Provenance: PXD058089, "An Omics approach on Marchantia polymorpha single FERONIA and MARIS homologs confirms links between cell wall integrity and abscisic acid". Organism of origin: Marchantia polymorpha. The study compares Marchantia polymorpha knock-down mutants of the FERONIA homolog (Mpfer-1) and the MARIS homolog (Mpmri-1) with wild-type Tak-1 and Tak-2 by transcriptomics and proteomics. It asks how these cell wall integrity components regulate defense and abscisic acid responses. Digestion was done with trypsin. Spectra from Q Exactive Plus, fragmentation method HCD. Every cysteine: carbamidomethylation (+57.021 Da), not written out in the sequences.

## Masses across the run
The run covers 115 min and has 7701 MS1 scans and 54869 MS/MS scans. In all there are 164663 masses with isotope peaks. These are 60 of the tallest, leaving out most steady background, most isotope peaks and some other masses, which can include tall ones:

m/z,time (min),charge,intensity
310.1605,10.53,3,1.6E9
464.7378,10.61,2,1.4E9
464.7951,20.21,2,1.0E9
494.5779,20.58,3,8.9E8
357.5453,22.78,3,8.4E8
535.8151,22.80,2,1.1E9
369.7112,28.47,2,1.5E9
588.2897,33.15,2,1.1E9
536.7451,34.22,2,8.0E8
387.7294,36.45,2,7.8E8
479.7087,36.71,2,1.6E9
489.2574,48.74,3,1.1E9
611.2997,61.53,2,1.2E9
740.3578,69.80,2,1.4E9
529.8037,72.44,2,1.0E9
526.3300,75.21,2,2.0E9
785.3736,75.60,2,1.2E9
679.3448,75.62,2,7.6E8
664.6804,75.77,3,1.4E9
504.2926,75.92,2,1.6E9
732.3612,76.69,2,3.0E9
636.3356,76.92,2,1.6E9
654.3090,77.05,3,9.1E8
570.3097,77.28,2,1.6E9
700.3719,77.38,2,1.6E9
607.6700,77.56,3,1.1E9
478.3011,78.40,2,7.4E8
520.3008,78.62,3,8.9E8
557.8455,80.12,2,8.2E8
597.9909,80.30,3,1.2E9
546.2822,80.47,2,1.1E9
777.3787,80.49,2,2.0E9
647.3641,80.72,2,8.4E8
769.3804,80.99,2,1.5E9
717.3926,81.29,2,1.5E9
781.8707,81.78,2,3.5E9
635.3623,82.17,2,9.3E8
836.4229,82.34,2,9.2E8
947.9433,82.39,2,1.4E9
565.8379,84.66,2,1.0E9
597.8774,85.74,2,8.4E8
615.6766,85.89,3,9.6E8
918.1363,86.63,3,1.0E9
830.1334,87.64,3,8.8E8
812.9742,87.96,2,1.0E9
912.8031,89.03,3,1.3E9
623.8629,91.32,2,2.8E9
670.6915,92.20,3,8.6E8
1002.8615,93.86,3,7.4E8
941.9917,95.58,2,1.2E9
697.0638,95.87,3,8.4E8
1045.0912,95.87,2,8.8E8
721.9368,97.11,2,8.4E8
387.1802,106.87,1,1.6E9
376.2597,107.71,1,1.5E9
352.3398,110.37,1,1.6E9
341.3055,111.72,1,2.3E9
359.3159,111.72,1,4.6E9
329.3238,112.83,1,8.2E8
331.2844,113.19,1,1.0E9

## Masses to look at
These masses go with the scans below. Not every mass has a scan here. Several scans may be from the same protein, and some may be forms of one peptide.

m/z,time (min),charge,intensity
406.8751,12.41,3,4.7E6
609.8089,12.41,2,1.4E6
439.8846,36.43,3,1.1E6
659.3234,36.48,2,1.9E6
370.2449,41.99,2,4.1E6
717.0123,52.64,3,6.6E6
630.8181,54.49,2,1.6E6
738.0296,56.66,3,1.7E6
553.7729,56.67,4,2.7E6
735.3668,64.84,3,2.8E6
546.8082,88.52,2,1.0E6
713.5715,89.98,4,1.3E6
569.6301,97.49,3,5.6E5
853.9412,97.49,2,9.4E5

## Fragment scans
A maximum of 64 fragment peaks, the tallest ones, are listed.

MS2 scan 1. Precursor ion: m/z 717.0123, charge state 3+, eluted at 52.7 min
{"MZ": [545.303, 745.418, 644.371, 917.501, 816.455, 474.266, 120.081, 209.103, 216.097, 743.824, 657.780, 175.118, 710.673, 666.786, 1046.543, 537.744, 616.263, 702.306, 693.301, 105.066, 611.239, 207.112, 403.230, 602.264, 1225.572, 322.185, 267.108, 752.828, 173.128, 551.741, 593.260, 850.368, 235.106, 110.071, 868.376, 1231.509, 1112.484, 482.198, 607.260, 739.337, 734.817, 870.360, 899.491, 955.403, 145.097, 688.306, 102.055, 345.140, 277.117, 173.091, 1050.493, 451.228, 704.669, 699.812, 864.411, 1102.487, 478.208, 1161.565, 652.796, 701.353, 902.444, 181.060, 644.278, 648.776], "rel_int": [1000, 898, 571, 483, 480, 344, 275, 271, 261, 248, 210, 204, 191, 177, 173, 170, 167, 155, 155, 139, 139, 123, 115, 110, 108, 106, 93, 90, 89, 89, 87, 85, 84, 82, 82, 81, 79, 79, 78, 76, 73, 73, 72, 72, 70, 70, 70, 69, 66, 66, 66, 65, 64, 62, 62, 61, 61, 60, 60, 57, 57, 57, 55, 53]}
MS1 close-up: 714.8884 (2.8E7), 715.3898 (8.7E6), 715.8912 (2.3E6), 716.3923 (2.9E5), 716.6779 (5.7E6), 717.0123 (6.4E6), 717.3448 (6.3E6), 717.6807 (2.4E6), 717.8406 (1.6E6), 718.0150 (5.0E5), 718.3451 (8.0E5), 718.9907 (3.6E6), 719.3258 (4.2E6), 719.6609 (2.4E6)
Fragment matches: no assignments
ID: none found

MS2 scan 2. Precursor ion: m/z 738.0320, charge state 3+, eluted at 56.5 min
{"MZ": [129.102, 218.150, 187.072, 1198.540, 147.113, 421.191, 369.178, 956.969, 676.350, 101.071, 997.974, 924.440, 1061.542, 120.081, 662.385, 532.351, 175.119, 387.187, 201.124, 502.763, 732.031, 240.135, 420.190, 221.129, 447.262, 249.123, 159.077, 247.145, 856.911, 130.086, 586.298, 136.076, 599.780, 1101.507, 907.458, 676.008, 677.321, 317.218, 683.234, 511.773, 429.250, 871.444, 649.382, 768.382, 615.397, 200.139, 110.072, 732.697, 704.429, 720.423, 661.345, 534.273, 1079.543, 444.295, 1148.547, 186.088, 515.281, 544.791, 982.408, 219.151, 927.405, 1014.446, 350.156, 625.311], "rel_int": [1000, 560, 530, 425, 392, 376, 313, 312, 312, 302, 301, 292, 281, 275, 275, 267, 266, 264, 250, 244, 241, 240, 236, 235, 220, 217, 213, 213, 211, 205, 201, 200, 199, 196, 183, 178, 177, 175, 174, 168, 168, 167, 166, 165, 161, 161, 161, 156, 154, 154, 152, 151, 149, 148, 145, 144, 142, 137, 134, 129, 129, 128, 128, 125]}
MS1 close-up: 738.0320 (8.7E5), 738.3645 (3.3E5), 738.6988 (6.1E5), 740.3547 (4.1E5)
Fragment matches:
147.113  y(1)
218.150  y(2)
677.321  y(6)
1014.446  y(9)
1198.540  y(11)
599.780  y(11)++
856.911  y(15)++
956.969  y(17)++
676.008  y(18)+++
187.072  b(2)
387.187  b(4)
768.382  b(14)++
997.974  b(18)++
129.102  y(1)-H2O
130.086  y(1)-NH3
200.139  y(2)-H2O
201.124  y(2)-NH3
369.178  b(4)-H2O
159.077  a(2)
732.031  p-H2O+++
421.191  internal YAW
515.281  internal KEEK
136.076  imm. Y
ID: GELSIKEEKPSSSYAWSDAK (confident, 99%)
Protein: demethylphylloquinone reductase (Mp_3g24790, A0AAF6B4G7)

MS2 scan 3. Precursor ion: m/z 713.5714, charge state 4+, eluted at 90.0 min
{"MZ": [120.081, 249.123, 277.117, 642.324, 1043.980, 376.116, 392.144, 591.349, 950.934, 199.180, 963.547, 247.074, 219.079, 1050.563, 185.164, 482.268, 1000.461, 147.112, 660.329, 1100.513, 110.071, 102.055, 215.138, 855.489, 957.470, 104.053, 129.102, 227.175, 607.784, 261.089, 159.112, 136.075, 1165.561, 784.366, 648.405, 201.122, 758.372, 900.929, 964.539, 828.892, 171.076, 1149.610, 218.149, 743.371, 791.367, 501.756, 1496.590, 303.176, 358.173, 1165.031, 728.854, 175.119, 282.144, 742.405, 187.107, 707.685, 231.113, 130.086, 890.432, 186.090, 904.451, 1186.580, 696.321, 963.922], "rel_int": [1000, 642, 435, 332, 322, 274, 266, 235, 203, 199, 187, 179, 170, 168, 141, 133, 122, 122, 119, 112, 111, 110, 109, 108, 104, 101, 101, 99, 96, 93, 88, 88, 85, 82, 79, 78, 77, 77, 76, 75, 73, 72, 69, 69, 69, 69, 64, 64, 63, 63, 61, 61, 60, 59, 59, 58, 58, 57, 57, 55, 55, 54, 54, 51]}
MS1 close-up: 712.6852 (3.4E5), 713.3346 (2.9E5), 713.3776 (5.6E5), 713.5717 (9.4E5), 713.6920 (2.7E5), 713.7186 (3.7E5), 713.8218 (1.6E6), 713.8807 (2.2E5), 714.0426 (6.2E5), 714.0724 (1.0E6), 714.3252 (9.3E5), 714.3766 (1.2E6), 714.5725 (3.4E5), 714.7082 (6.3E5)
Fragment matches:
147.112  y(1)
218.149  y(2)
591.349  y(5)
660.329  y(11)++
728.854  y(12)++
828.892  y(14)++
950.934  y(16)++
1000.461  y(17)++
1043.980  y(18)++
696.321  y(18)+++
1100.513  y(19)++
1165.031  y(20)++
277.117  b(2)
392.144  b(3)
129.102  y(1)-H2O
130.086  y(1)-NH3
201.122  y(2)-NH3
784.366  y(13)-H2O++
249.123  a(2)
159.112  internal SV-CO
187.107  internal SV
219.079  internal SM
247.074  internal DM
261.089  internal ME
376.116  internal EDM
102.055  imm. E
104.053  imm. M
110.071  imm. H
120.081  imm. F
136.075  imm. Y
ID: FEDMEISVDEAEHSMEMHLPYIAK (confident, 99%)
Protein: Protein MEMO1 (Mp_1g23300, A0AAF6ATE8)

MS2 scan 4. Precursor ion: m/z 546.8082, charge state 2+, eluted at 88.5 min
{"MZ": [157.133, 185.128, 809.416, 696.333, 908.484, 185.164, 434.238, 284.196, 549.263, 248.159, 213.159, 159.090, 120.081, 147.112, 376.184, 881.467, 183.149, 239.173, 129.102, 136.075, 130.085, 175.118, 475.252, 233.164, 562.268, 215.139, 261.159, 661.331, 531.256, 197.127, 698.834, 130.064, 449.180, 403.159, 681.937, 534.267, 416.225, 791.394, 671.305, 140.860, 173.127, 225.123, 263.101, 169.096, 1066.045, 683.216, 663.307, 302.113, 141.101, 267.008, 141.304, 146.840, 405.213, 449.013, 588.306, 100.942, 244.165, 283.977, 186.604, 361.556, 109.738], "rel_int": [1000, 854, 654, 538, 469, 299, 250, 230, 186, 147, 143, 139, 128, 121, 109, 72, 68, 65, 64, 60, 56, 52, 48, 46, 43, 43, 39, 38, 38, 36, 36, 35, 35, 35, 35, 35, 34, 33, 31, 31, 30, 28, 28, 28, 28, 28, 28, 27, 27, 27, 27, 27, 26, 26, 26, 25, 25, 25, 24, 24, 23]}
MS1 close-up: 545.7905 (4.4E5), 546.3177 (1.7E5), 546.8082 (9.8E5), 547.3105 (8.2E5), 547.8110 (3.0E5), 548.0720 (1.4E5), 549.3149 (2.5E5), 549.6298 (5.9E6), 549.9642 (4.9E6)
Fragment matches:
147.112  y(1)
248.159  y(2)
434.238  y(3)
549.263  y(4)
696.333  y(5)
809.416  y(6)
405.213  y(6)++
908.484  y(7)
185.128  b(2)
284.196  b(3)
129.102  y(1)-H2O
130.085  y(1)-NH3
416.225  y(3)-H2O
531.256  y(4)-H2O
157.133  a(2)
185.164  internal LV-CO
213.159  internal LV
233.164  internal LF-CO
261.159  internal LF
263.101  internal FD
302.113  internal DW
376.184  internal LFD
403.159  internal DWT
449.180  internal FDW
475.252  internal VLFD
562.268  internal LFDW
120.081  imm. F
159.090  imm. W
ID: ALVLFDWTK (confident, 99%)
Protein: NADH:ubiquinone reductase (non-electrogenic) (Mp_6g10460, A0AAF6BQK9)

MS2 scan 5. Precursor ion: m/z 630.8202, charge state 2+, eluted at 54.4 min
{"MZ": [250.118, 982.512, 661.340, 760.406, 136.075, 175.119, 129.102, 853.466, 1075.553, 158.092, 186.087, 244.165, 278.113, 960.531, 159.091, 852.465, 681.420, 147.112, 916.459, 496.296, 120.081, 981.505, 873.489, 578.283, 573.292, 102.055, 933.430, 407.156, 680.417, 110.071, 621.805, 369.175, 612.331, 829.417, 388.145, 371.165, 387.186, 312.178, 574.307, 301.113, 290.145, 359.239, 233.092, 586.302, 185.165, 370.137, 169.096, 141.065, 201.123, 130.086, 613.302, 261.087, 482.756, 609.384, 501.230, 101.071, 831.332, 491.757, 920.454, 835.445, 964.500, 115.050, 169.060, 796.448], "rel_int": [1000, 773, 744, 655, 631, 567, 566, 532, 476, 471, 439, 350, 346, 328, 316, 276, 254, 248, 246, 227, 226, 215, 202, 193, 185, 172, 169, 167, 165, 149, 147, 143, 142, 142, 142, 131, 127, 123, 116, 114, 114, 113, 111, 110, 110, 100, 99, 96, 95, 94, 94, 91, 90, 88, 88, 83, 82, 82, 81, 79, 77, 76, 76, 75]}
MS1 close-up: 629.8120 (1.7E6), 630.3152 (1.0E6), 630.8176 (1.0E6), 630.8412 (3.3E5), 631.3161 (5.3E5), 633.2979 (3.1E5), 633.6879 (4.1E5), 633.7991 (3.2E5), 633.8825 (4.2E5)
Fragment matches:
175.119  y(1)
312.178  y(2)
574.307  y(4)
661.340  y(5)
760.406  y(6)
873.489  y(7)
960.531  y(8)
1075.553  y(9)
186.087  b(2)
301.113  b(3)
388.145  b(4)
501.230  b(5)
169.060  b(2)-NH3
370.137  b(4)-H2O
158.092  a(2)
387.186  internal ADSL
110.071  imm. H
136.075  imm. Y
ID: NADSLVSYVHR (confident, 99%)
Protein: Thioredoxin domain-containing protein (Mp_5g24280, A0AAF6BLS0)

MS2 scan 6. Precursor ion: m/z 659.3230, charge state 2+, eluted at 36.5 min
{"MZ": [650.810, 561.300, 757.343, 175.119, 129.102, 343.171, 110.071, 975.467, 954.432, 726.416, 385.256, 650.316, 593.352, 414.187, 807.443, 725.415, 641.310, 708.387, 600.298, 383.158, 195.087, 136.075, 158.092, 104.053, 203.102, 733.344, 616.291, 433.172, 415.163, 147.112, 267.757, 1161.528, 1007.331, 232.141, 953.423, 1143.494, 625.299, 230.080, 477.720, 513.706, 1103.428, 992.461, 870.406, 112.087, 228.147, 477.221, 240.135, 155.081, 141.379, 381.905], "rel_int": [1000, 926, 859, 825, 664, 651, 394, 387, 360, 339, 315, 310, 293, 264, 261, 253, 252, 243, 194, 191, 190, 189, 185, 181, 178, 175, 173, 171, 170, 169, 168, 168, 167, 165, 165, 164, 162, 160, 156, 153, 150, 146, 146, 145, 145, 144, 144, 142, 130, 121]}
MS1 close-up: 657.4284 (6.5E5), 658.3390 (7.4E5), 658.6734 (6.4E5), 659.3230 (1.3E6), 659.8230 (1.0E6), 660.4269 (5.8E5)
Fragment matches:
175.119  y(1)
561.300  y(5)
733.344  y(7)
975.467  y(9)
1161.528  y(11)
228.147  b(2)
343.171  b(3)
757.343  b(7)
158.092  y(1)-NH3
625.299  b(6)-NH3
650.316  p-H2O++
650.810  p-NH3++
112.087  imm. R-NH3
ID: RADLEGDLGSER (fairly confident, 85%)
Protein: Thioredoxin domain-containing protein (Mp_5g24280, A0AAF6BLS0)

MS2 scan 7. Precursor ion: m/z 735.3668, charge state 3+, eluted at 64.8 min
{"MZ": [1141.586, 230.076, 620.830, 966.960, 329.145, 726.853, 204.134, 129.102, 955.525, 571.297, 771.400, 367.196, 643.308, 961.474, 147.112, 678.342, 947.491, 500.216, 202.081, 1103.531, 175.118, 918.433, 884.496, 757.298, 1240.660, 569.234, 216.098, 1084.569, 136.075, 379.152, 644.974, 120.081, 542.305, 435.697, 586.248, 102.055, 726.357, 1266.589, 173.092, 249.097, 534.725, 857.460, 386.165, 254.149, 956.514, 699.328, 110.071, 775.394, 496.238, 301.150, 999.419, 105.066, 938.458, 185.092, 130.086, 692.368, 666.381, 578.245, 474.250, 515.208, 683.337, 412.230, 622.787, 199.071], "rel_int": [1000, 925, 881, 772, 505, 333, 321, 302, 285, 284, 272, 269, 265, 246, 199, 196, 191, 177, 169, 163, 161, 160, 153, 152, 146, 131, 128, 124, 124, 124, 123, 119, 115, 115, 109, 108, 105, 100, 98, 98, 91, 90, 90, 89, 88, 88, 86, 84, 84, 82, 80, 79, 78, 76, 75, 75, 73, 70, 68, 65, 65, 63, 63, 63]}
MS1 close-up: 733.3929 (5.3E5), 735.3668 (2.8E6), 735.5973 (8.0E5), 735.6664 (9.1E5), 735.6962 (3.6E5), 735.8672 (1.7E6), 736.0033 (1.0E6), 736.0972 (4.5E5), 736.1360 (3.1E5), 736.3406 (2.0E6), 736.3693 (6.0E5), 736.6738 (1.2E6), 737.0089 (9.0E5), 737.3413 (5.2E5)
Fragment matches:
175.118  y(1)
542.305  y(5)
857.460  y(8)
918.433  y(16)++
966.960  y(17)++
644.974  y(17)+++
173.092  b(2)
254.149  b(3)-H2O
102.055  imm. E
120.081  imm. F
136.075  imm. Y
ID: ATVPSAEQDREYPAFPVNGR (fairly confident, 90%)
Protein: demethylphylloquinone reductase (Mp_3g24790, A0AAF6B4G7)

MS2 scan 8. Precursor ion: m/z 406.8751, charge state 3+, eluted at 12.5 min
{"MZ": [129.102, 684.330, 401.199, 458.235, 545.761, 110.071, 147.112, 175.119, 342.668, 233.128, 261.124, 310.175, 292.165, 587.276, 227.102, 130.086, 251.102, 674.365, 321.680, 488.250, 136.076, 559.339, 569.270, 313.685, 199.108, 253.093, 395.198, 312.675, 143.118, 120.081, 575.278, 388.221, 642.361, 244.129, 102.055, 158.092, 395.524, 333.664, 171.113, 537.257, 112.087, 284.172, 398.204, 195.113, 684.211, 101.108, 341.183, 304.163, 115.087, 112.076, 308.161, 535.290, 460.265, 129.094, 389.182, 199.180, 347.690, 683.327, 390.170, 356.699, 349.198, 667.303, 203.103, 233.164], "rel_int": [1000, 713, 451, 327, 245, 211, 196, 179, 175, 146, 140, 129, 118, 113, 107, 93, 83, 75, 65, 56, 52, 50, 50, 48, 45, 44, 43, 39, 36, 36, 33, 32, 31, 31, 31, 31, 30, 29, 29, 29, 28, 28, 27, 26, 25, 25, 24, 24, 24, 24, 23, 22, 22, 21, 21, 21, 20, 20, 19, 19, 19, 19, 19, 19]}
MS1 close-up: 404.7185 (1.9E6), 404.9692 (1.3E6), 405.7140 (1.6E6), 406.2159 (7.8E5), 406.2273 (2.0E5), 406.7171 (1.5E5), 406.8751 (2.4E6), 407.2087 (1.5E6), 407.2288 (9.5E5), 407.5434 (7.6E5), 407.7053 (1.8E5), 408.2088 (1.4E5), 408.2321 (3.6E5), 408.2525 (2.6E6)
Fragment matches:
175.119  y(1)
304.163  y(2)
458.235  y(4)
587.276  y(5)
684.330  y(6)
342.668  y(6)++
488.250  y(8)++
545.761  y(9)++
244.129  b(2)
535.290  b(4)
158.092  y(1)-NH3
569.270  y(5)-H2O
667.303  y(6)-NH3
333.664  y(6)-H2O++
398.204  y(7)-NH3++
227.102  b(2)-NH3
389.182  b(3)-H2O
390.170  b(3)-NH3
308.161  b(5)-NH3++
101.108  a(1)
401.199  p-NH3+++
292.165  internal YK
102.055  imm. E
112.087  imm. R-NH3
136.076  imm. Y
ID: KDYKPEGPER (confident, 99%)
Protein: NADH:ubiquinone reductase (non-electrogenic) (Mp_6g10460, A0AAF6BQK9)

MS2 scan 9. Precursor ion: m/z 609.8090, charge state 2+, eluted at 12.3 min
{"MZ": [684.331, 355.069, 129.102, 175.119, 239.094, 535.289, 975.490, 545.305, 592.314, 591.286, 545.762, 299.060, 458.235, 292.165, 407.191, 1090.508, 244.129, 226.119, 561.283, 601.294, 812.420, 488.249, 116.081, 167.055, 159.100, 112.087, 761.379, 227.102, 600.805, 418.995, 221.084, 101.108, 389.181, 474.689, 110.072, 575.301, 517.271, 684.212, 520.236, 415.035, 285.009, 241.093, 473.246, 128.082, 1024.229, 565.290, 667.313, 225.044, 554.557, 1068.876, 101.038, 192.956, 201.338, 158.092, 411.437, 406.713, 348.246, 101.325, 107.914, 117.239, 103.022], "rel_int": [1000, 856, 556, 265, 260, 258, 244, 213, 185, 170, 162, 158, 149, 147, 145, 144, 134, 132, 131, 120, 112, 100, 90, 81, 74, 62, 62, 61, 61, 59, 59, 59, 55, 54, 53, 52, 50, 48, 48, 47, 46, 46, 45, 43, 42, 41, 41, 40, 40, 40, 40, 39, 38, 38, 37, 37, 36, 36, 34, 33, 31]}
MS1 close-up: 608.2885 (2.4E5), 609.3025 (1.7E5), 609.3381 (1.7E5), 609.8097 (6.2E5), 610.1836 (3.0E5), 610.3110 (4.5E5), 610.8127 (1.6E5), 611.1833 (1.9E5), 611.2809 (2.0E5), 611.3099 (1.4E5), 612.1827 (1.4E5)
The same neutral mass as scan 8, at another charge and at about the same time. The peaks in common include that scan's b(2), b(4), y(1), y(4), y(6), y(8)++ and y(9)++.
Fragment matches:
175.119  y(1)
458.235  y(4)
684.331  y(6)
812.420  y(7)
406.713  y(7)++
975.490  y(8)
488.249  y(8)++
1090.508  y(9)
545.762  y(9)++
244.129  b(2)
407.191  b(3)
535.289  b(4)
761.379  b(6)
158.092  y(1)-NH3
226.119  b(2)-H2O
227.102  b(2)-NH3
389.181  b(3)-H2O
517.271  b(4)-H2O
101.108  a(1)
600.805  p-H2O++
601.294  p-NH3++
292.165  internal YK
112.087  imm. R-NH3
ID: KDYKPEGPER (confident, 99%)
Protein: NADH:ubiquinone reductase (non-electrogenic) (Mp_6g10460, A0AAF6BQK9)

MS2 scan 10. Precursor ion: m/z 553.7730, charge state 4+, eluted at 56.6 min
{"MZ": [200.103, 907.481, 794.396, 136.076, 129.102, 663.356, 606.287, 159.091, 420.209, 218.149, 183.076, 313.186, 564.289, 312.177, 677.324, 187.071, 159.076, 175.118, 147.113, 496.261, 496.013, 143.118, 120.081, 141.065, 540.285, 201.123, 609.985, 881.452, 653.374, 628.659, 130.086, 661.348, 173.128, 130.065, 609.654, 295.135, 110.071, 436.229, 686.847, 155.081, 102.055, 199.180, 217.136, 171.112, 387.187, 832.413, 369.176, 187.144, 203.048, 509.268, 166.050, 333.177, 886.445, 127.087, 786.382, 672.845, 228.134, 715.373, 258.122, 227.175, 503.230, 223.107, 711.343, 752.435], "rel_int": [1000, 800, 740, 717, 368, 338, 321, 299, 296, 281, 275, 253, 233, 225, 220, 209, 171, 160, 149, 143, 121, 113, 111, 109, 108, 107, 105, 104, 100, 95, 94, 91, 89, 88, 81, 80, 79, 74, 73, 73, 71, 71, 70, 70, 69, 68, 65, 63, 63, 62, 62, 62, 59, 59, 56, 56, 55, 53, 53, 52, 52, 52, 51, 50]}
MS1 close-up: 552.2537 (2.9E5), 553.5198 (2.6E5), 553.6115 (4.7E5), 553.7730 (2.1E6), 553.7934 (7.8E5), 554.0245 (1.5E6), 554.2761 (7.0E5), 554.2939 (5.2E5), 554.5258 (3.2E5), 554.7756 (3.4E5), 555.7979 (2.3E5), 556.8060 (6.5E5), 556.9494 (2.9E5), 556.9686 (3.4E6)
Same neutral mass as scan 2, in a different charge state and at about the same time. Shared peaks include scan 2's b(2), b(4), y(1), y(2) and y(6).
Fragment matches:
147.113  y(1)
218.149  y(2)
333.177  y(3)
420.209  y(4)
606.287  y(5)
677.324  y(6)
187.071  b(2)
387.187  b(4)
886.445  b(8)
686.847  b(13)++
129.102  y(1)-H2O
130.086  y(1)-NH3
201.123  y(2)-NH3
295.135  y(5)-NH3++
369.176  b(4)-H2O
159.076  a(2)
313.186  internal KPS
102.055  imm. E
136.076  imm. Y
159.091  imm. W
ID: GELSIKEEKPSSSYAWSDAK (confident, 99%)
Protein: demethylphylloquinone reductase (Mp_3g24790, A0AAF6B4G7)

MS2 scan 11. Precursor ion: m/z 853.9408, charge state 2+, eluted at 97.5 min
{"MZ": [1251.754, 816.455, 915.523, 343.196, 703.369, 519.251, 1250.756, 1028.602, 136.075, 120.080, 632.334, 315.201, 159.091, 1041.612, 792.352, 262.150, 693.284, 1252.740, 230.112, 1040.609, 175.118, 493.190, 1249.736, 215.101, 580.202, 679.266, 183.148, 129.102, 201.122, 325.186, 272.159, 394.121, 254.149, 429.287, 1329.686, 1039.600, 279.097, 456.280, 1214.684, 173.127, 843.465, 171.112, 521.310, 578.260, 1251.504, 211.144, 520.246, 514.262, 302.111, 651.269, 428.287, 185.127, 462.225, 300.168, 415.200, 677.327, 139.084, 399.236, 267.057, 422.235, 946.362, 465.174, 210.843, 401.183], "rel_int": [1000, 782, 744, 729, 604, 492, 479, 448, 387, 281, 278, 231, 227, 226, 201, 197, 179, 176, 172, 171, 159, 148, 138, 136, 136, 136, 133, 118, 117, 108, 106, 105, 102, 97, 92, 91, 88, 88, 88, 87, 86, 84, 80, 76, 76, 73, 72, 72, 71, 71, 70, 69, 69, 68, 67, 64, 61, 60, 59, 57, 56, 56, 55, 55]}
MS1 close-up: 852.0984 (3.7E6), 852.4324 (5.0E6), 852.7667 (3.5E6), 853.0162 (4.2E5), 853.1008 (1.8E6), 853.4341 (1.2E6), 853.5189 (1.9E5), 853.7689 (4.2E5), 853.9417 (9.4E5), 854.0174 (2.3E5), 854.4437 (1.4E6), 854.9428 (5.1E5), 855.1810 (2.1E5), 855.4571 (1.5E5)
Fragment matches:
175.118  y(1)
262.150  y(2)
462.225  y(4)
519.251  y(5)
632.334  y(6)
703.369  y(7)
816.455  y(8)
915.523  y(9)
1028.602  y(10)
1214.684  y(11)
215.101  b(2)
493.190  b(4)
679.266  b(5)
792.352  b(6)
171.112  internal LG
185.127  internal LA
279.097  internal DY
300.168  internal WL
302.111  internal DW
394.121  internal DYD
399.236  internal WLV
465.174  internal YDW
514.262  internal DWLV
578.260  internal YDWL
580.202  internal DYDW
136.075  imm. Y
159.091  imm. W
ID: VDYDWLVLALGAESR (confident, 99%)
Protein: demethylphylloquinone reductase (Mp_3g24790, A0AAF6B4G7)

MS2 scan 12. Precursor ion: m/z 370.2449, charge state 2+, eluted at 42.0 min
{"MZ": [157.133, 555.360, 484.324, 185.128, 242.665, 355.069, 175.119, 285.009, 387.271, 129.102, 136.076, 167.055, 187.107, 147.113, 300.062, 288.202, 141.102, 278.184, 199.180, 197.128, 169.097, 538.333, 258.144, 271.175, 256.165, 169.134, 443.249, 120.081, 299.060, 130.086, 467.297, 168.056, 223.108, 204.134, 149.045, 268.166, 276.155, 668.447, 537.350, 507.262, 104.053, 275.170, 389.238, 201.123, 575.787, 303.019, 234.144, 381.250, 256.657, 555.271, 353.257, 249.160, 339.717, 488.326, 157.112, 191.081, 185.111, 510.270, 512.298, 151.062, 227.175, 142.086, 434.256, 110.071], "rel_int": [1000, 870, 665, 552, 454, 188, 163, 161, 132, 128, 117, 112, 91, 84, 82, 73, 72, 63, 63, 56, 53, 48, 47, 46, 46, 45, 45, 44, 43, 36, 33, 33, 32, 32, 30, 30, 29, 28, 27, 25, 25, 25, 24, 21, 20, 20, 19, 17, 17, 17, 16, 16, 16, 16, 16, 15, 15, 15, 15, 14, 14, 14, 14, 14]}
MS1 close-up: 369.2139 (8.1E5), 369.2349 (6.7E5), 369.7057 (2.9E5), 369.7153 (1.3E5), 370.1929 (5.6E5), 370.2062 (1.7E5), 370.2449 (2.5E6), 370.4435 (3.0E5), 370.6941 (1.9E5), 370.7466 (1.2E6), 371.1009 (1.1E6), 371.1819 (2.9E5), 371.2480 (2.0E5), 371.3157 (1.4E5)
Fragment matches:
175.119  y(1)
288.202  y(2)
387.271  y(3)
484.324  y(4)
242.665  y(4)++
555.360  y(5)
278.184  y(5)++
668.447  y(6)
185.128  b(2)
256.165  b(3)
271.175  y(2)-NH3
467.297  y(4)-NH3
538.333  y(5)-NH3
157.133  a(2)
141.102  internal AP-CO
169.097  internal AP
169.134  internal PV-CO
197.128  internal PV
268.166  internal APV
381.250  internal IAPV
ID: AIAPVIR (confident, 99%)
Protein: Thioredoxin domain-containing protein (Mp_5g24280, A0AAF6BLS0)

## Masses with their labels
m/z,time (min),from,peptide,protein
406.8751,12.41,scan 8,KDYKPEGPER,NADH:ubiquinone reductase (non-electrogenic) (A0AAF6BQK9)
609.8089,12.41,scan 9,KDYKPEGPER,NADH:ubiquinone reductase (non-electrogenic) (A0AAF6BQK9)
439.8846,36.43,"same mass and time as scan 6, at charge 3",RADLEGDLGSER,Thioredoxin domain-containing protein (A0AAF6BLS0)
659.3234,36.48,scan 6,RADLEGDLGSER,Thioredoxin domain-containing protein (A0AAF6BLS0)
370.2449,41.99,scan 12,AIAPVIR,Thioredoxin domain-containing protein (A0AAF6BLS0)
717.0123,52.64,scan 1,unknown,-
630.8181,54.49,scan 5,NADSLVSYVHR,Thioredoxin domain-containing protein (A0AAF6BLS0)
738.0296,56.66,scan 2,GELSIKEEKPSSSYAWSDAK,demethylphylloquinone reductase (A0AAF6B4G7)
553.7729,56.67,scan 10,GELSIKEEKPSSSYAWSDAK,demethylphylloquinone reductase (A0AAF6B4G7)
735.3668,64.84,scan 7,ATVPSAEQDREYPAFPVNGR,demethylphylloquinone reductase (A0AAF6B4G7)
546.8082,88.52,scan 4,ALVLFDWTK,NADH:ubiquinone reductase (non-electrogenic) (A0AAF6BQK9)
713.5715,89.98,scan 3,FEDMEISVDEAEHSMEMHLPYIAK,Protein MEMO1 (A0AAF6ATE8)
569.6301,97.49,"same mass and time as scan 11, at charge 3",VDYDWLVLALGAESR,demethylphylloquinone reductase (A0AAF6B4G7)
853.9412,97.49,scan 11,VDYDWLVLALGAESR,demethylphylloquinone reductase (A0AAF6B4G7)

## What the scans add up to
- Scans 2, 7, 10 and 11: 3 peptides of demethylphylloquinone reductase (Mp_3g24790, A0AAF6B4G7). These scans cover residues 78-97, 212-226 and 393-412 of its 556 residues.
- Scans 4, 8 and 9: 2 peptides of NADH:ubiquinone reductase (non-electrogenic) (Mp_6g10460, A0AAF6BQK9). These scans cover residues 546-555 and 617-625 of its 636 residues.
- Scans 5, 6 and 12: 3 peptides of Thioredoxin domain-containing protein (Mp_5g24280, A0AAF6BLS0). These scans cover residues 138-155 and 435-446 of its 465 residues.